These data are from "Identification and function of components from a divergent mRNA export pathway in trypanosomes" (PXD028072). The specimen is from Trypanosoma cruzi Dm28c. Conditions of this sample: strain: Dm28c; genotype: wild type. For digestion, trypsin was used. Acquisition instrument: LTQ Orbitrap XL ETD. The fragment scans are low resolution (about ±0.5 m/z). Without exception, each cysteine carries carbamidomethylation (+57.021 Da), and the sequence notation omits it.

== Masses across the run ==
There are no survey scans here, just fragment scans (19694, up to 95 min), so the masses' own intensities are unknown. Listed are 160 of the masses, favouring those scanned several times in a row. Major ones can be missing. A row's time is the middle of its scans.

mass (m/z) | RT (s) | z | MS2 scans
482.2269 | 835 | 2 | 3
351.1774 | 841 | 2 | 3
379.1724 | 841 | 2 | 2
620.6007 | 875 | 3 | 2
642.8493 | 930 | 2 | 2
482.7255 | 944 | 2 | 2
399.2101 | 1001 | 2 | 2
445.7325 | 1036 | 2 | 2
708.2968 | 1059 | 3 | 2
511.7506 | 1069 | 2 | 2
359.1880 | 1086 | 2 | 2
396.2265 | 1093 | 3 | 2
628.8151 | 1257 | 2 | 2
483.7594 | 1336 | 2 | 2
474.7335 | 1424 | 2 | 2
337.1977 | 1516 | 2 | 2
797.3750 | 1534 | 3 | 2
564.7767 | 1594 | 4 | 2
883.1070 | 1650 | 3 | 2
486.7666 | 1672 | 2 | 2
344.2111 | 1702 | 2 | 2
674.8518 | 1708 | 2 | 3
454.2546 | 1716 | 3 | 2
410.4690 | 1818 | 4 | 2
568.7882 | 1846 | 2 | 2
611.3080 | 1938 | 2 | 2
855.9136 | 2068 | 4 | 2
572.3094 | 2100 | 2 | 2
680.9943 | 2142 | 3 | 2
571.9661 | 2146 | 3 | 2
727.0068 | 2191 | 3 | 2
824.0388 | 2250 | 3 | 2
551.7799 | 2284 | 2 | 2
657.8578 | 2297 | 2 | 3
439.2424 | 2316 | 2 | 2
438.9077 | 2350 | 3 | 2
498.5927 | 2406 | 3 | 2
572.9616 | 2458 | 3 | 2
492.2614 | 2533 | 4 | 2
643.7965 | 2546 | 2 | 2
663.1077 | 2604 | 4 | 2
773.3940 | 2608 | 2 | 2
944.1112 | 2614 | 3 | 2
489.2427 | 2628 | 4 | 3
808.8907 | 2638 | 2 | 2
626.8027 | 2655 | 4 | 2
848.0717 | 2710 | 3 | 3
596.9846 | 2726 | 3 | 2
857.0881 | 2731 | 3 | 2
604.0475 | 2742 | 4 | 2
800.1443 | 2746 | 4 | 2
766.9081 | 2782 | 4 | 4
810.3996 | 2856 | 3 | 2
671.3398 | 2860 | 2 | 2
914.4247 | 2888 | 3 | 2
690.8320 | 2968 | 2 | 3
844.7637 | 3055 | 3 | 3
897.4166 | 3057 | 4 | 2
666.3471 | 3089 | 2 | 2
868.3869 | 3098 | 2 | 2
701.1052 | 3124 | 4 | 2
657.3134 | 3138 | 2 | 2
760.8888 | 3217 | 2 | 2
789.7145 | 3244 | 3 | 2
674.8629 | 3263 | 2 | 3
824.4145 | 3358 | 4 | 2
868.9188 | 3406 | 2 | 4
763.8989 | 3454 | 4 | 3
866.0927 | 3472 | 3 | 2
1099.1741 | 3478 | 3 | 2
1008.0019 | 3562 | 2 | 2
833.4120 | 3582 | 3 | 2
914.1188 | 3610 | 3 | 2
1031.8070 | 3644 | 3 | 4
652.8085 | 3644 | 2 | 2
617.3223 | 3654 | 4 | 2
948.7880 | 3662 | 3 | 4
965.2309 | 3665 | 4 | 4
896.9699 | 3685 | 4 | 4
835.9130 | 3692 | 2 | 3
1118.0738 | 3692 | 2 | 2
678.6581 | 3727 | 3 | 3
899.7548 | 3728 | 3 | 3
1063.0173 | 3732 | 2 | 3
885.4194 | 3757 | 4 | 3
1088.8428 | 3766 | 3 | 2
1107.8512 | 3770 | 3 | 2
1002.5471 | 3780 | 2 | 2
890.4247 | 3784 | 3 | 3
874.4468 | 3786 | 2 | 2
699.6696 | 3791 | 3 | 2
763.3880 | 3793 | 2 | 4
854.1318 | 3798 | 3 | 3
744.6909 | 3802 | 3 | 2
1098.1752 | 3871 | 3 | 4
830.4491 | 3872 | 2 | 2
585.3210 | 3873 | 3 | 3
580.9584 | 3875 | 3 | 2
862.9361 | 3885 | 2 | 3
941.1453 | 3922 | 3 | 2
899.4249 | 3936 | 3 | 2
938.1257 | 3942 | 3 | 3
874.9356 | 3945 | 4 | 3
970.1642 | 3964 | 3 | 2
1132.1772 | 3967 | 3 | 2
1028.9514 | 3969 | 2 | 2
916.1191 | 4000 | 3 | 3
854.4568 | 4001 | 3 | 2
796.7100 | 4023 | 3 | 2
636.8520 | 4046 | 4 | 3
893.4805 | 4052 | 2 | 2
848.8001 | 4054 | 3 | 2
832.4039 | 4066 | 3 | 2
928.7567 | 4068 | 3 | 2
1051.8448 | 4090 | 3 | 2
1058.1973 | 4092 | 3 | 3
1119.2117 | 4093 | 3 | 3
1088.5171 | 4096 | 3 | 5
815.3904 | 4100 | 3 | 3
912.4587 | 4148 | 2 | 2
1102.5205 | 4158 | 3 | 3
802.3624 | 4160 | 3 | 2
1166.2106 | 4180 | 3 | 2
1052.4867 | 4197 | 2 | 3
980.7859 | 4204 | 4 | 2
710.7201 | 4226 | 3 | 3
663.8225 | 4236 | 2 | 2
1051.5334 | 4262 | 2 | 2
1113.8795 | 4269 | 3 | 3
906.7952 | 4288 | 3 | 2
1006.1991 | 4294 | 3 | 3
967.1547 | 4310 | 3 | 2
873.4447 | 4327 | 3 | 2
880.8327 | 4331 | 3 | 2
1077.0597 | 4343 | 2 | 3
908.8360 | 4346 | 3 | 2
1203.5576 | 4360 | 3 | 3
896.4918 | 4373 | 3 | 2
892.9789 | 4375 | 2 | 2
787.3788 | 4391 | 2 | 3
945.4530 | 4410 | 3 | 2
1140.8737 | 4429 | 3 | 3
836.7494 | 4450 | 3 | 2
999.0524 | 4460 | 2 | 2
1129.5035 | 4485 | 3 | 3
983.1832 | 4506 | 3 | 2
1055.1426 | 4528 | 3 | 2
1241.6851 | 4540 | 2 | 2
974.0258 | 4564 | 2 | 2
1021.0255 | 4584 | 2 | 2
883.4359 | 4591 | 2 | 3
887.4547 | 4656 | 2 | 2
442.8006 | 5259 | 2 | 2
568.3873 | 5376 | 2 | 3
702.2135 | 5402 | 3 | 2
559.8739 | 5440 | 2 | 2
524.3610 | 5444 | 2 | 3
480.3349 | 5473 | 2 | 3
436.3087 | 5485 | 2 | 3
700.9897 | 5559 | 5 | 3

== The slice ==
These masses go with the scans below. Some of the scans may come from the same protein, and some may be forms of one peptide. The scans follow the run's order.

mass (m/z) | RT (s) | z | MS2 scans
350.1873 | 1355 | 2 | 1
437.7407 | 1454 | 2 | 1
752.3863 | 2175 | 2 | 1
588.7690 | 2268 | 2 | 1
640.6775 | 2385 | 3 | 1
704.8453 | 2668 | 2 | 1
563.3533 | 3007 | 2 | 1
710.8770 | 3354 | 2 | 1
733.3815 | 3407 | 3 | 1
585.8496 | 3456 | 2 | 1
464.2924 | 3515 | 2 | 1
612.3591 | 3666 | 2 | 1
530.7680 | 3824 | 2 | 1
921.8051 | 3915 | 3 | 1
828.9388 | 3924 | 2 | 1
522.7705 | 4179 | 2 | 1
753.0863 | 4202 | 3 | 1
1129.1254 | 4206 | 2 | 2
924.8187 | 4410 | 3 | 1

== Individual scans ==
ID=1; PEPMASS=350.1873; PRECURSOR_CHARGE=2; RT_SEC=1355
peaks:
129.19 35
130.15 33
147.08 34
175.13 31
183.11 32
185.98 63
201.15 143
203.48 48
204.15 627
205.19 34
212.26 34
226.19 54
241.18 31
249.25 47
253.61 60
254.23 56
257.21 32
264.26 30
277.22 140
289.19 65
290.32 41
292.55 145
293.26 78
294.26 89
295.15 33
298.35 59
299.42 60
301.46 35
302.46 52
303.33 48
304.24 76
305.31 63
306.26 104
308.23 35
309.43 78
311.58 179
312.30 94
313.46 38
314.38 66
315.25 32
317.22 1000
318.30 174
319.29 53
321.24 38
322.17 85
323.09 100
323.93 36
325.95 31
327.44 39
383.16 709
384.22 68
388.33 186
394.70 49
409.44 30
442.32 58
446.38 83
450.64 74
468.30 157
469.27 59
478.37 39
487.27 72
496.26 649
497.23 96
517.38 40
Peaks accounted for: 147.08 is y1 +K, 204.15 is y2 +G, 388.33 is y4 +SP, 312.30 is b3 +[-17.0265]-QSI, 496.26 is b5 +SP, 294.26 is b3-H2O, 468.30 is a5, 497.23 is b5 isotope
Assignment: [-17.0265]-QSISPGK (long shot, 35%)

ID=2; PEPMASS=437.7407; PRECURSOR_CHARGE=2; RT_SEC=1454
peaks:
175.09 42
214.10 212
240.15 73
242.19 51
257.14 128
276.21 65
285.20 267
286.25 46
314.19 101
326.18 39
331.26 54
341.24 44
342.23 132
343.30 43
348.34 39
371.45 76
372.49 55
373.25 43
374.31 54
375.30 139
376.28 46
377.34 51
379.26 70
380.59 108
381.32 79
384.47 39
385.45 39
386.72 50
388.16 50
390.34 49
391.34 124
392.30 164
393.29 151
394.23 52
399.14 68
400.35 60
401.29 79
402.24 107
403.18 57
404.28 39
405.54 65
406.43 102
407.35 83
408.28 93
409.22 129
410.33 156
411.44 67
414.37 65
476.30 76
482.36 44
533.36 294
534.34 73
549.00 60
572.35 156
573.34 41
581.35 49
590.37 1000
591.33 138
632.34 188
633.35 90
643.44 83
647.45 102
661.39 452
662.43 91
Peaks accounted for: 175.09 is y1 +R, 276.21 is y2 +T, 375.30 is y3 +V, 476.30 is y4 +T, 533.36 is y5 +G, 590.37 is y6 +G, 661.39 is y7 +A, 214.10 is b3 +GGV, 285.20 is b4 +A, 342.23 is b5 +G, 572.35 is y6-H2O, 643.44 is y7-H2O, 482.36 is b7-H2O, 581.35 is b8-H2O, 257.14 is a4, 314.19 is a5, 376.28 is y3 isotope, 534.34 is y5 isotope, 591.33 is y6 isotope, 662.43 is y7 isotope
Assignment: GGVAGGTVTR (near certain, 99%)

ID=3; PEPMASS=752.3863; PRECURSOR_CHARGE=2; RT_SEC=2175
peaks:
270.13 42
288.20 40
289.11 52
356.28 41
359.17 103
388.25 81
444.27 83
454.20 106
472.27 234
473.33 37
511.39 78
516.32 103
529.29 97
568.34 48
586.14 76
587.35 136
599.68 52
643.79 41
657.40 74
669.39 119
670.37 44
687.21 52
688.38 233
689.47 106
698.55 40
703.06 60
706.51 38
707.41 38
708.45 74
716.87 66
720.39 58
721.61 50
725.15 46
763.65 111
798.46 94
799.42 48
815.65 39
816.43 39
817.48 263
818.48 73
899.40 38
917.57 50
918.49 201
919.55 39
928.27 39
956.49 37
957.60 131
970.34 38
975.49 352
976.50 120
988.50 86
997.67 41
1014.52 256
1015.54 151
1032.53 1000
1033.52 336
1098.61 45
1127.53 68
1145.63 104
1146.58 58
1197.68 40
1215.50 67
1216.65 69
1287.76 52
Peaks accounted for: 289.11 is y3 +AAK, 388.25 is y4 +V, 516.32 is y5 +Q, 587.35 is y6 +A, 688.38 is y7 +T, 817.48 is y8 +E, 918.49 is y9 +T, 975.49 is y10 +G, 1032.53 is y11 +G, 1145.63 is y12 +L, 1216.65 is y13 +A, 716.87 is y15 2+ +TD, 288.20 is b3 +ATD, 359.17 is b4 +A, 472.27 is b5 +L, 529.29 is b6 +G, 586.14 is b7 +G, 687.21 is b8 +T, 917.57 is b10 +ET, 988.50 is b11 +A, 1215.50 is b13 +QV, 957.60 is y10-H2O, 1014.52 is y11-H2O, 1127.53 is y12-H2O, 270.13 is b3-H2O, 454.20 is b5-H2O, 511.39 is b6-H2O, 568.34 is b7-H2O, 669.39 is b8-H2O, 798.46 is b9-H2O, 899.40 is b10-H2O, 1098.61 is b12-H2O, 1197.68 is b13-H2O, 444.27 is a5, 473.33 is b5 isotope, 689.47 is y7 isotope, 818.48 is y8 isotope, 919.55 is y9 isotope, 976.50 is y10 isotope, 1033.52 is y11 isotope, 1146.58 is y12 isotope
Assignment: ATDALGGTETAQVAAK (near certain, 99%)

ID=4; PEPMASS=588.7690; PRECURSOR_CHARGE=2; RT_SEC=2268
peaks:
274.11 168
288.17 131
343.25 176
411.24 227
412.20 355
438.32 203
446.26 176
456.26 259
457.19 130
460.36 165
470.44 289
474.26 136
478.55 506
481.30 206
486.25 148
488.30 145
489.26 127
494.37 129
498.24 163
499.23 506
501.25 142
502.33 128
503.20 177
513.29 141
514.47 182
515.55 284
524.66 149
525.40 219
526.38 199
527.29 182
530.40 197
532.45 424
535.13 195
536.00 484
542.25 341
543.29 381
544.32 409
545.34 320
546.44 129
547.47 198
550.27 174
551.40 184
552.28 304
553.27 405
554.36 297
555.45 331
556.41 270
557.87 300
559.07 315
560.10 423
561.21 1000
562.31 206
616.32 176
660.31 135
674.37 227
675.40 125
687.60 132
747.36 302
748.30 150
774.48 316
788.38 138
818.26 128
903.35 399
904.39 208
Peaks accounted for: 446.26 is y4, 561.21 is y5 +D, 674.37 is y6 +I, 788.38 is y7 +N, 903.35 is y8 +D, 532.45 is y9 2+ +C, 274.11 is b2 +IC, 503.20 is b4 +DN, 616.32 is b5 +I, 486.25 is b4-NH3, 562.31 is y5 isotope, 675.40 is y6 isotope, 904.39 is y8 isotope
Assignment: ICDNIDVDGR (near certain, 99%)

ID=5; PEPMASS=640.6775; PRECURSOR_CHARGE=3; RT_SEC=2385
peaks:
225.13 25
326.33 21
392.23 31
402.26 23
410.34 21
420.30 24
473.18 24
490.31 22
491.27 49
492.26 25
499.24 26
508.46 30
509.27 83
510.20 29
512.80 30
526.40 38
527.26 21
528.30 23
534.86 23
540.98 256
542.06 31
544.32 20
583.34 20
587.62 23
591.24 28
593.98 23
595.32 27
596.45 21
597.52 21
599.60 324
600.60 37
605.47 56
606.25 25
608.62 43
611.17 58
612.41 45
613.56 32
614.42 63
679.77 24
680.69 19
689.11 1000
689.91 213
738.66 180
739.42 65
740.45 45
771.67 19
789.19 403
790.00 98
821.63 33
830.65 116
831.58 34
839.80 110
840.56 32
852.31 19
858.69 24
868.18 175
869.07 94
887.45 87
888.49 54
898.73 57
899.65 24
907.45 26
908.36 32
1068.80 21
Peaks accounted for: 490.31 is y4, 887.45 is y8, 512.80 is y9 2+ +H, 689.11 is y13 2+, 738.66 is y14 2+ +V, 789.19 is y15 2+ +T, 839.80 is y16 2+ +T, 868.18 is y17 2+ +G, 544.32 is b6, 830.65 is y16-H2O 2+, 225.13 is b3-H2O, 888.49 is y8 isotope
Assignment: ANGTTVPVGVHPSNVEITK (near certain, 99%)

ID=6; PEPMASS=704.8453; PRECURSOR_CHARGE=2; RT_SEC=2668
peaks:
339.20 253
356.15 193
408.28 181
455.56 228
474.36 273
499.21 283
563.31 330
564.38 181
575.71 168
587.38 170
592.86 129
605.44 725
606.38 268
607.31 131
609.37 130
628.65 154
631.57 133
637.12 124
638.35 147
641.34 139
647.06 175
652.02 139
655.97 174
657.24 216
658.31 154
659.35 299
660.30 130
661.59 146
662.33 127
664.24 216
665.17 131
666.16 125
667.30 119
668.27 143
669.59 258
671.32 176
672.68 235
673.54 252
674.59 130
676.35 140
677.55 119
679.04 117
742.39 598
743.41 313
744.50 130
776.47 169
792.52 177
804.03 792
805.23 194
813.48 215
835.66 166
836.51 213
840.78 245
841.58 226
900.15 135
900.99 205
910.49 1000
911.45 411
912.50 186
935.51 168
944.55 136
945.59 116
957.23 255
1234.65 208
Peaks accounted for: 474.36 is y4, 605.44 is y5 +M, 742.39 is y6 +H, 813.48 is y7 +A, 910.49 is y8 +P, 592.86 is y10 2+ +NC, 339.20 is b3 +[-17.0265]-QLN, 499.21 is b4 +C, 935.51 is b8, 1234.65 is b11 +TVV, 587.38 is y5-H2O, 606.38 is y5 isotope, 743.41 is y6 isotope, 911.45 is y8 isotope
Assignment: [-17.0265]-QLNCPAHMTVVR (near certain, 99%)

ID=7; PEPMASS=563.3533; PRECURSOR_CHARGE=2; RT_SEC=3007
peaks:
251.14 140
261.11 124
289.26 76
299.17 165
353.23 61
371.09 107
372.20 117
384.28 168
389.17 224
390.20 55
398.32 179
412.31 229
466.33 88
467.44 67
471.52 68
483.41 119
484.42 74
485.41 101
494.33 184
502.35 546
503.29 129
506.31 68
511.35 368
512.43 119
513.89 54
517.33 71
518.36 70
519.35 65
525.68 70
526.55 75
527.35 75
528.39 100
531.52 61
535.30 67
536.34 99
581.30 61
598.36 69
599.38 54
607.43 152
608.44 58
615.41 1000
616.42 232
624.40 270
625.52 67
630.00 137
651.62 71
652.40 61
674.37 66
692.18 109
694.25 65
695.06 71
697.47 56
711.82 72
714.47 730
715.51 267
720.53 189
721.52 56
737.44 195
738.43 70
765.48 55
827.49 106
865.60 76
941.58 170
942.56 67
Peaks accounted for: 261.11 is y2 +NK, 389.17 is y3 +Q, 502.35 is y4 +L, 615.41 is y5 +I, 714.47 is y6 +V, 827.49 is y7 +L, 941.58 is y8 +N, 299.17 is b3 +LAN, 412.31 is b4 +L, 511.35 is b5 +V, 624.40 is b6 +I, 737.44 is b7 +L, 865.60 is b8 +Q, 372.20 is y3-NH3, 598.36 is y5-NH3, 697.47 is y6-NH3, 494.33 is b5-NH3, 607.43 is b6-NH3, 720.53 is b7-NH3, 384.28 is a4, 390.20 is y3 isotope, 503.29 is y4 isotope, 512.43 is b5 isotope, 608.44 is b6-NH3 isotope, 616.42 is y5 isotope, 625.52 is b6 isotope, 715.51 is y6 isotope, 721.52 is b7-NH3 isotope, 738.43 is b7 isotope, 942.56 is y8 isotope
Assignment: LANLVILQNK (near certain, 99%)

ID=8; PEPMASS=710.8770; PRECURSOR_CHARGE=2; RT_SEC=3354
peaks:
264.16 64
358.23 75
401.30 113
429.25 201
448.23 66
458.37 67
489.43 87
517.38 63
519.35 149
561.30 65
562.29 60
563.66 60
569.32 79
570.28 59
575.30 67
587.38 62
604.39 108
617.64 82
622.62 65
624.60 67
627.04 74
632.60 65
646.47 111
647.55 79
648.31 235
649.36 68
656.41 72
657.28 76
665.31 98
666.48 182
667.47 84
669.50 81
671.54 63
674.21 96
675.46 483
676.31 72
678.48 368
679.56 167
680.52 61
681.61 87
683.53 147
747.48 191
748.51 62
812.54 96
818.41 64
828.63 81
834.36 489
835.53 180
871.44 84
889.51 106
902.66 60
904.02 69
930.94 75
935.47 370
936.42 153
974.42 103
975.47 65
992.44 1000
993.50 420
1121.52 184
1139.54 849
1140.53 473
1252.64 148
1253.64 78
Peaks accounted for: 448.23 is y4, 519.35 is y5 +A, 648.31 is y6 +E, 747.48 is y7 +V, 834.36 is y8 +S, 935.47 is y9 +T, 992.44 is y10 +G, 1139.54 is y11 +F, 1252.64 is y12 +I, 627.04 is y12 2+, 675.46 is y13 2+ +P, 429.25 is b4, 587.38 is b6 +GT, 674.21 is b7 +S, 974.42 is y10-H2O, 1121.52 is y11-H2O, 666.48 is y13-H2O 2+, 264.16 is b3-H2O, 569.32 is b6-H2O, 656.41 is b7-H2O, 657.28 is b7-NH3, 401.30 is a4, 458.37 is a5, 649.36 is y6 isotope, 748.51 is y7 isotope, 835.53 is y8 isotope, 936.42 is y9 isotope, 993.50 is y10 isotope, 1140.53 is y11 isotope, 1253.64 is y12 isotope
Assignment: APIFGTSVEAFGPK (near certain, 99%)

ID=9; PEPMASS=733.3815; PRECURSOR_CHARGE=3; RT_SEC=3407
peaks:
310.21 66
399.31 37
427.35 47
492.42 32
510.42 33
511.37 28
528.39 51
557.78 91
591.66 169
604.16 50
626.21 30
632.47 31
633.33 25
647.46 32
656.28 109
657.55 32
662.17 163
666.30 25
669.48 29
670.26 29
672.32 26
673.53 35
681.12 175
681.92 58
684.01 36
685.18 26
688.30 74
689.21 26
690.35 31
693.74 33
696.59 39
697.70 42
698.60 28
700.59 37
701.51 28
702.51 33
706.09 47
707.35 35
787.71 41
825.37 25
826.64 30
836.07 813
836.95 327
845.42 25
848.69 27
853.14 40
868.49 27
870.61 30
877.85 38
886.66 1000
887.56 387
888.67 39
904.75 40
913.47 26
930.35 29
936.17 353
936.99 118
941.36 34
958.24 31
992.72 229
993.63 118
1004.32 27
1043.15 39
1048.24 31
Peaks accounted for: 825.37 is y7, 836.07 is y14 2+, 557.78 is y14 3+, 886.66 is y15 2+ +T, 591.66 is y15 3+, 936.17 is y16 2+ +V, 992.72 is y17 2+ +L, 662.17 is y17 3+, 1043.15 is y18 2+ +T, 427.35 is b4, 528.39 is b5 +T, 656.28 is y17-H2O 3+
Assignment: LTLVTPVCCTLDEHIAISR (near certain, 99%)

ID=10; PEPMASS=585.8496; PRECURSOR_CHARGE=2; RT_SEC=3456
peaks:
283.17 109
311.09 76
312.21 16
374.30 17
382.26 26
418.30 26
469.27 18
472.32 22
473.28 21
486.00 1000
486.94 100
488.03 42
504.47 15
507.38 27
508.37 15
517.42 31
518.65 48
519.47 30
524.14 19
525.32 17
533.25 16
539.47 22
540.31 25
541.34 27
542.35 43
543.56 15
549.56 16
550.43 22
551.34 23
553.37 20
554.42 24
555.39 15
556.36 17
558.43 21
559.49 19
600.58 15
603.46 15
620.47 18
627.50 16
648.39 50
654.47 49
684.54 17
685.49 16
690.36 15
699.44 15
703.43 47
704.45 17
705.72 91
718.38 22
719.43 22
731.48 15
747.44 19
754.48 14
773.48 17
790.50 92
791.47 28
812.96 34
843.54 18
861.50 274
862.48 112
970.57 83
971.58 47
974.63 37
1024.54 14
Peaks accounted for: 970.57 is y8, 486.00 is y8 2+, 542.35 is y9 2+ +I, 553.37 is b5-H2O, 971.58 is y8 isotope
Assignment: SIPCILLINK (likely, 75%)

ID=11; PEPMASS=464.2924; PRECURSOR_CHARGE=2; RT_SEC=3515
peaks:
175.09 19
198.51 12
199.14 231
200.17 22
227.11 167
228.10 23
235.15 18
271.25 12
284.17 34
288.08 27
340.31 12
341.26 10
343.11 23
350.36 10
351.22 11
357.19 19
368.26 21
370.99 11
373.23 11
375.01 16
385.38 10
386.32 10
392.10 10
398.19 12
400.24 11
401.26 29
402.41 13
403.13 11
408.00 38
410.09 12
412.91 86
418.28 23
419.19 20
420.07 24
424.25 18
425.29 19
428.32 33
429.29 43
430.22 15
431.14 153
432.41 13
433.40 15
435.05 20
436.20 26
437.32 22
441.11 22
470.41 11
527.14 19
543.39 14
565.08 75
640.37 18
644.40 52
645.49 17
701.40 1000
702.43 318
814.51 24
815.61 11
Peaks accounted for: 288.08 is y2 +IR, 401.26 is y3 +I, 644.40 is y5 +WG, 701.40 is y6 +G, 814.51 is y7 +I, 227.11 is b2 +LI, 284.17 is b3 +G, 199.14 is a2, 645.49 is y5 isotope, 702.43 is y6 isotope, 815.61 is y7 isotope
Assignment: LIGWGIIR (near certain, 99%)

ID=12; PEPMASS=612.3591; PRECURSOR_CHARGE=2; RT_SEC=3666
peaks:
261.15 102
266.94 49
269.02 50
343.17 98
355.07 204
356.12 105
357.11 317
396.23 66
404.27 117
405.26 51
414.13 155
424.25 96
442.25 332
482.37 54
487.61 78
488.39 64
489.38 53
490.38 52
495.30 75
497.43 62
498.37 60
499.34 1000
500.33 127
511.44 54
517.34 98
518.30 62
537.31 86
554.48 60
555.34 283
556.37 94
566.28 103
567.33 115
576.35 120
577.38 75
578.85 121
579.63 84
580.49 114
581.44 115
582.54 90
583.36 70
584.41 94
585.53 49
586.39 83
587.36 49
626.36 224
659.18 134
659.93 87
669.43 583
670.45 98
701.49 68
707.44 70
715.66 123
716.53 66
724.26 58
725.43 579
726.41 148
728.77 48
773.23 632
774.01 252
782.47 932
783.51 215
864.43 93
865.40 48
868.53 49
Peaks accounted for: 499.34 is y4, 669.43 is y6 +AV, 782.47 is y7 +L, 343.17 is b4, 442.25 is b5 +V, 555.34 is b6 +L, 626.36 is b7 +A, 725.43 is b8 +V, 482.37 is y4-NH3, 424.25 is b5-H2O, 537.31 is b6-H2O, 707.44 is b8-H2O, 500.33 is y4 isotope, 556.37 is b6 isotope, 670.45 is y6 isotope, 726.41 is b8 isotope, 783.51 is y7 isotope
Assignment: DLGGVLAVPNIR (near certain, 99%)

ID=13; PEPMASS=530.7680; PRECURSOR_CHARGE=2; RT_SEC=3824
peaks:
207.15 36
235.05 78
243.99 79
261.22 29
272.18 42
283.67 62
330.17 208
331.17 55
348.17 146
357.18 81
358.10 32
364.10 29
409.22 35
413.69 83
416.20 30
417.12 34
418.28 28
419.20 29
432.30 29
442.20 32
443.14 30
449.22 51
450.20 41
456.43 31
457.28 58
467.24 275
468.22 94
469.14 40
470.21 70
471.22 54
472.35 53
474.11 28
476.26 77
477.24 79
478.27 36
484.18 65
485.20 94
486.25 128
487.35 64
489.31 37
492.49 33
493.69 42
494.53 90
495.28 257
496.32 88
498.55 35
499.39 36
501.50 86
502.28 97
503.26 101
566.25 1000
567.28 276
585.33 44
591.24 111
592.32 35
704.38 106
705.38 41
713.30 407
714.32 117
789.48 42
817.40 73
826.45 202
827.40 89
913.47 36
Peaks accounted for: 566.25 is y4, 283.67 is y4 2+, 713.30 is y5 +F, 357.18 is y5 2+, 826.45 is y6 +L, 413.69 is y6 2+, 913.47 is y7 +S, 235.05 is b2 +FS, 348.17 is b3 +L, 495.28 is b4 +F, 592.32 is b5 +P, 330.17 is b3-H2O, 477.24 is b4-H2O, 207.15 is a2, 467.24 is a4, 496.32 is b4 isotope, 567.28 is y4 isotope, 714.32 is y5 isotope, 827.40 is y6 isotope
Assignment: FSLFPM[+15.9949]FR (near certain, 99%)

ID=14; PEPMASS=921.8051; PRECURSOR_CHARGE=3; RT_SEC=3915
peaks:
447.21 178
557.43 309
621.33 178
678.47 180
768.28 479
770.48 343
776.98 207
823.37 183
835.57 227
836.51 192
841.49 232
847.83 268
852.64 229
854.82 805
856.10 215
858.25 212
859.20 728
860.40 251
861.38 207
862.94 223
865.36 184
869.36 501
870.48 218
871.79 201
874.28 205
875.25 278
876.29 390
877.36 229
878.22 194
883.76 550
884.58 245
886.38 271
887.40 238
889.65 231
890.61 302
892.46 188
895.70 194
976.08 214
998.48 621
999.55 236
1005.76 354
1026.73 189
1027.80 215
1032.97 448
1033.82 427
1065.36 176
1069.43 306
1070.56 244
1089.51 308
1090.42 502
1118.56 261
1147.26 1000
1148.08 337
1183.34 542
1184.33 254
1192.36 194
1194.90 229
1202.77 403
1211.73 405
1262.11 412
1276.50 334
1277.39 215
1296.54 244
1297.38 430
Peaks accounted for: 621.33 is y5, 768.28 is y6 +F, 869.36 is y7 +T, 1069.43 is y9 +AE, 1183.34 is y10 +N, 1296.54 is y11 +I, 770.48 is y13 2+ +DK, 976.08 is y17 2+, 1032.97 is y18 2+ +N, 1089.51 is y19 2+ +I, 1147.26 is y20 2+ +D, 1262.11 is y22 2+ +TQ, 1297.38 is y23 2+ +A, 865.36 is y23 3+, 847.83 is b16 2+, 883.76 is b17 2+ or y15 2+, 998.48 is y8 or b19 2+, 870.48 is y7 isotope, 1070.56 is y9 isotope, 1184.33 is y10 isotope
Assignment: GLATQDINALNLDKINAETFEVMSR (near certain, 99%)

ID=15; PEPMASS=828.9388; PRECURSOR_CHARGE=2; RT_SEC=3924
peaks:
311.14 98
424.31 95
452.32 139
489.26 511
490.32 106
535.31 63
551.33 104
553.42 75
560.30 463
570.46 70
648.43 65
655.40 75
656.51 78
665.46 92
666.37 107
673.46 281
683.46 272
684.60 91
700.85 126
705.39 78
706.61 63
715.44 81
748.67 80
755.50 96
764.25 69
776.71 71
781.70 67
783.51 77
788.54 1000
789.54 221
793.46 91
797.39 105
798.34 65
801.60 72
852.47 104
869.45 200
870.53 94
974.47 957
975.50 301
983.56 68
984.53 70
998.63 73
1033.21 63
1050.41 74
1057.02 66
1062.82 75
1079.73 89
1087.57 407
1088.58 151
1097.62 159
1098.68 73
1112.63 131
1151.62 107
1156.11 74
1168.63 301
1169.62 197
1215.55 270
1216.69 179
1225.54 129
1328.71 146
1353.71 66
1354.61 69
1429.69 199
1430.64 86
Peaks accounted for: 489.26 is y4, 560.30 is y5 +A, 673.46 is y6 +I, 788.54 is y7 +D, 974.47 is y8 +W, 1087.57 is y9 +L, 1215.55 is y10 +Q, 1328.71 is y11 +L, 1429.69 is y12 +T, 715.44 is y12 2+, 570.46 is b5, 683.46 is b6 +L, 869.45 is b7 +W, 984.53 is b8 +D, 1097.62 is b9 +I, 1168.63 is b10 +A, 1225.54 is b11 +G, 1353.71 is b12 +Q, 535.31 is y9-H2O 2+, 311.14 is b3-H2O, 424.31 is b4-H2O, 553.42 is b5-NH3, 665.46 is b6-H2O, 666.37 is b6-NH3, 852.47 is b7-NH3, 1151.62 is b10-NH3, 490.32 is y4 isotope, 684.60 is b6 isotope, 789.54 is y7 isotope, 870.53 is b7 isotope, 975.50 is y8 isotope, 1088.58 is y9 isotope, 1098.68 is b9 isotope, 1169.62 is b10 isotope, 1216.69 is y10 isotope, 1354.61 is b12 isotope, 1430.64 is y12 isotope
Assignment: NITLQLWDIAGQER (near certain, 99%)

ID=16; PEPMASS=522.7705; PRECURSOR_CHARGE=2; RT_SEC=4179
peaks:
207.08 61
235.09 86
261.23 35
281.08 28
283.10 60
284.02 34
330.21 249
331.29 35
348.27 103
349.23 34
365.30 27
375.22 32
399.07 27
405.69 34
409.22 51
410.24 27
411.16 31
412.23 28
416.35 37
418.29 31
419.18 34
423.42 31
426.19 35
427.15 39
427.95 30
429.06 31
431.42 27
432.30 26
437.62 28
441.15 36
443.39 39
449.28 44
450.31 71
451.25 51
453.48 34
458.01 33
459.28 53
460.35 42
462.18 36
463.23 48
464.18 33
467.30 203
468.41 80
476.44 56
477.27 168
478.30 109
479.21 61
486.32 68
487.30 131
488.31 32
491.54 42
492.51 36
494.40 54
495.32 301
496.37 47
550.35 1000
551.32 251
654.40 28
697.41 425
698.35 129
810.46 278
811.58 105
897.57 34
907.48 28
Relative to scan 13, this peptide measures about 16.00 Da lighter. Shared peaks include that scan's b2, b3 and b4. Shifted by that mass: that scan's y4 to 550.35, y5 to 697.41, y6 to 810.46, y7 to 897.57.
Peaks accounted for: 550.35 is y4, 697.41 is y5 +F, 810.46 is y6 +L, 897.57 is y7 +S, 235.09 is b2 +FS, 348.27 is b3 +L, 495.32 is b4 +F, 330.21 is b3-H2O, 477.27 is b4-H2O, 207.08 is a2, 467.30 is a4, 496.37 is b4 isotope, 551.32 is y4 isotope, 698.35 is y5 isotope, 811.58 is y6 isotope
Assignment: FSLFPMFR (near certain, 99%)

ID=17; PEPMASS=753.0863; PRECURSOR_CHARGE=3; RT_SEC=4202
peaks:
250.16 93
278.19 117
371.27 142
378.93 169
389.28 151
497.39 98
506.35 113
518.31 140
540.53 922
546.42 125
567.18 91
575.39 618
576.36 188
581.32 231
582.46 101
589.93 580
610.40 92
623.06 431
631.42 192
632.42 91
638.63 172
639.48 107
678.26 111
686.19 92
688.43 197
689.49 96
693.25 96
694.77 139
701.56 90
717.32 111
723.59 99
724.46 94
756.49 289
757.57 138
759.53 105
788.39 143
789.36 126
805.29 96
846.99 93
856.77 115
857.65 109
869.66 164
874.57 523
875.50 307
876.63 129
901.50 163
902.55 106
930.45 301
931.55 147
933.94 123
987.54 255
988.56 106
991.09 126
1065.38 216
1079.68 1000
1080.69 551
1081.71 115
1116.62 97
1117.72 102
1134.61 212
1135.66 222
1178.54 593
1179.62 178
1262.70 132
Peaks accounted for: 546.42 is y5, 756.49 is y7 +PI, 378.93 is y7 2+, 869.66 is y8 +I, 1079.68 is y10 +PI, 540.53 is y10 2+, 933.94 is y18 2+, 278.19 is b2 +NY, 506.35 is b4 +ID, 1178.54 is b11, 589.93 is b11 2+, 638.63 is b12 2+ +P, 694.77 is b13 2+ +I, 856.77 is b16 2+ +IPI, 371.27 is y3-NH3, 250.16 is a2, 757.57 is y7 isotope, 1080.69 is y10 isotope, 1179.62 is b11 isotope
Assignment: NYIDSTIGSNIPIIPISAQLK (very likely, 90%)

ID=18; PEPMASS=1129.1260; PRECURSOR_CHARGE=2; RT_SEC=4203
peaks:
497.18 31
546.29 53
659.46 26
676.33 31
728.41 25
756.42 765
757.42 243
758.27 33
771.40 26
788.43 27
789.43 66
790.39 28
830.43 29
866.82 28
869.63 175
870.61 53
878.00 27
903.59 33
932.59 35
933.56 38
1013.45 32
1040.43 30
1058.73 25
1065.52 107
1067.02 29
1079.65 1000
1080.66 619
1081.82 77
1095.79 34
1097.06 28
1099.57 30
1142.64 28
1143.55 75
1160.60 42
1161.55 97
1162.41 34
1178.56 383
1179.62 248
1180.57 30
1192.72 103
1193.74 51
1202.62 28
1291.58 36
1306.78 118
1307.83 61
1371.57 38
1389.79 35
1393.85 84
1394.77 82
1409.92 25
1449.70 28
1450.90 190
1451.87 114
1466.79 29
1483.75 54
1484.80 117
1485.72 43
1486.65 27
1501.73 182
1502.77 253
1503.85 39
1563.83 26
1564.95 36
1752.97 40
The same neutral mass as scan 17, in a different charge state and at about the same time. Shared peaks include that scan's b11, y5, y7, y8 and y10.
Peaks accounted for: 546.29 is y5, 659.46 is y6 +I, 756.42 is y7 +P, 869.63 is y8 +I, 1079.65 is y10 +PI, 1192.72 is y11 +I, 1306.78 is y12 +N, 1393.85 is y13 +S, 1450.90 is y14 +G, 1563.83 is y15 +I, 1065.52 is b10, 1178.56 is b11 +I, 1501.73 is b14 +PII, 676.33 is b6-H2O, 789.43 is b7-H2O, 1160.60 is b11-H2O, 1161.55 is b11-NH3, 1371.57 is b13-NH3, 1483.75 is b14-H2O, 1484.80 is b14-NH3, 757.42 is y7 isotope, 870.61 is y8 isotope, 1080.66 is y10 isotope, 1162.41 is b11-NH3 isotope, 1179.62 is b11 isotope, 1193.74 is y11 isotope, 1307.83 is y12 isotope, 1394.77 is y13 isotope, 1451.87 is y14 isotope, 1485.72 is b14-NH3 isotope
Assignment: NYIDSTIGSNIPIIPISAQLK (near certain, 99%)

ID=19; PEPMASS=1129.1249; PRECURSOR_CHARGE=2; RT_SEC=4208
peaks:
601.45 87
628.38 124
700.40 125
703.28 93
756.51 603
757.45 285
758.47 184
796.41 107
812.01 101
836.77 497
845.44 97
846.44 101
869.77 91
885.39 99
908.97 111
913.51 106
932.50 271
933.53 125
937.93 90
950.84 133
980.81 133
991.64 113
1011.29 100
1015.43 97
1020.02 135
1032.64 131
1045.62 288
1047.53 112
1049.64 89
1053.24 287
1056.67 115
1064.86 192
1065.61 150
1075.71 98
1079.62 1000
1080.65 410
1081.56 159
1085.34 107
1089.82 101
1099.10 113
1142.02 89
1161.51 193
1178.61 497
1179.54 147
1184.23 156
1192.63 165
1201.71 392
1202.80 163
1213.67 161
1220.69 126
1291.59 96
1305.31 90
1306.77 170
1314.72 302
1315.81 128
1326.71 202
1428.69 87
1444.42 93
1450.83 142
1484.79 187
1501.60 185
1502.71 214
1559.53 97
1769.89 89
The same neutral mass as scan 17, in a different charge state and at about the same time. The peaks in common include that scan's b11, y7 and y10.
Peaks accounted for: 756.51 is y7, 1079.62 is y10 +PII, 1192.63 is y11 +I, 1306.77 is y12 +N, 1450.83 is y14 +GS, 1178.61 is b11, 1501.60 is b14 +PII, 846.44 is b8-H2O, 1047.53 is b10-H2O, 1161.51 is b11-NH3, 1484.79 is b14-NH3, 757.45 is y7 isotope, 1080.65 is y10 isotope, 1179.54 is b11 isotope, 1502.71 is b14 isotope
Assignment: NYIDSTIGSNIPIIPISAQLK (very likely, 90%)

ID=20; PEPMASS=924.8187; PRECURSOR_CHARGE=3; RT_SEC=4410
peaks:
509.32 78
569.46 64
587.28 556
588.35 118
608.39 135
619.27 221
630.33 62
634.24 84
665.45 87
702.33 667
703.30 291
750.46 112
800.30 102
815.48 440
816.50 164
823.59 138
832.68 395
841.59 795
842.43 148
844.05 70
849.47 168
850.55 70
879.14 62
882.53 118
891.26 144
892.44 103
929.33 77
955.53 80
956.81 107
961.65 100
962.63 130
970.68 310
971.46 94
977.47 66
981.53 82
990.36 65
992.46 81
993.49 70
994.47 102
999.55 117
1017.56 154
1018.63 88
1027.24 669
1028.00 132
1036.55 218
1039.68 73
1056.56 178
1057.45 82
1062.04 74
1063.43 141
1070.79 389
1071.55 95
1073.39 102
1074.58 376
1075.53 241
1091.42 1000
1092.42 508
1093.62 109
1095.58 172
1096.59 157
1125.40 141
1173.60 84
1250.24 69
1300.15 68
Peaks accounted for: 587.28 is y5, 702.33 is y6 +D, 815.48 is y7 +L, 1017.56 is y9 +TT, 509.32 is y9 2+, 1074.58 is y10 +G, 1173.60 is y11 +V, 841.59 is y17 2+, 891.26 is y18 2+ +V, 630.33 is b6, 992.46 is b9 +QYA, 1091.42 is b10 +V, 800.30 is b16 2+, 1300.15 is b26 2+, 569.46 is y5-H2O, 1056.56 is y10-H2O, 1073.39 is b10-H2O, 970.68 is b20-H2O 2+, 1027.24 is b21-H2O 2+, 588.35 is y5 isotope, 703.30 is y6 isotope, 816.50 is y7 isotope, 1018.63 is y9 isotope, 1057.45 is y10-H2O isotope, 1075.53 is y10 isotope, 1092.42 is b10 isotope
Assignment: AEDNSLQYAVPGGLIAVGTTLDPTLTR (very likely, 90%)

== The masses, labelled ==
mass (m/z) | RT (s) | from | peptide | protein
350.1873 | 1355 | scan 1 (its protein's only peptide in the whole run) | [-17.0265]-QSISPGK (only a guess) | Phosphatidylinositol-4-phosphate 5-kinase (V5DJN2), if the peptide is right (rests on one peptide)
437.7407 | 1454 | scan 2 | GGVAGGTVTR | protein-synthesizing GTPase (V5DEC0)
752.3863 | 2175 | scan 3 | ATDALGGTETAQVAAK | Ras-related protein Rab (A0A2V2VTS6)
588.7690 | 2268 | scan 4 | ICDNIDVDGR | Putative folate/pteridine transporter (A0A2V2VJW0)
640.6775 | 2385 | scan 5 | ANGTTVPVGVHPSNVEITK | Putative 60S ribosomal protein L26 (A0A2V2W0X2)
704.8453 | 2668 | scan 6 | [-17.0265]-QLNCPAHMTVVR | protein-synthesizing GTPase (V5DEC0)
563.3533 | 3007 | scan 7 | LANLVILQNK | protein-synthesizing GTPase (V5DEC0)
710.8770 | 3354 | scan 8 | APIFGTSVEAFGPK | Putative folate/pteridine transporter (A0A2V2VJW0)
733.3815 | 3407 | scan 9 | LTLVTPVCCTLDEHIAISR | protein-synthesizing GTPase (V5DEC0)
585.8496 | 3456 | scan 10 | SIPCILLINK (uncertain) | Ras-related protein Rab (A0A2V2VTS6), if the peptide is right
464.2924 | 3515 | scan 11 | LIGWGIIR | protein-synthesizing GTPase (V5DEC0)
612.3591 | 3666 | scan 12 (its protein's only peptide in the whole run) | DLGGVLAVPNIR | Prolyl endopeptidase (V5BM62) (rests on one peptide)
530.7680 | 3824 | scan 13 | FSLFPM[+15.9949]FR | Putative folate/pteridine transporter (A0A2V2VJW0)
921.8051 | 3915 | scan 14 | GLATQDINALNLDKINAETFEVMSR | protein-synthesizing GTPase (V5DEC0)
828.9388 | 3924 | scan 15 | NITLQLWDIAGQER | Ras-related protein Rab (A0A2V2VTS6)
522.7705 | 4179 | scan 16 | FSLFPMFR | Putative folate/pteridine transporter (A0A2V2VJW0)
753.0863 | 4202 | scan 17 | NYIDSTIGSNIPIIPISAQLK | protein-synthesizing GTPase (V5DEC0)
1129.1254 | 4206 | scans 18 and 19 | NYIDSTIGSNIPIIPISAQLK | protein-synthesizing GTPase (V5DEC0)
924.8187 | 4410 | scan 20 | AEDNSLQYAVPGGLIAVGTTLDPTLTR | protein-synthesizing GTPase (V5DEC0)

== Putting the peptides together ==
- Scans 2, 6, 7, 9, 11, 14, 17, 18, 19 and 20: 8 peptides of protein-synthesizing GTPase (TCDM_05764, V5DEC0). These scans cover residues 25-49, 189-198, 216-236, 255-266, 283-292, 330-356, 436-454 and 462-469 of its 477 residues.
- Scans 3 and 15: 2 peptides of Ras-related protein Rab (C4B63_8g188, A0A2V2VTS6). These scans cover residues 60-73 and 204-219 of its 243 residues. Scan 10 may belong here too.
- Scans 4, 8, 13 and 16: 3 peptides of Putative folate/pteridine transporter (C4B63_21g271, A0A2V2VJW0). These scans cover residues 40-53, 75-82 and 592-601 of its 629 residues.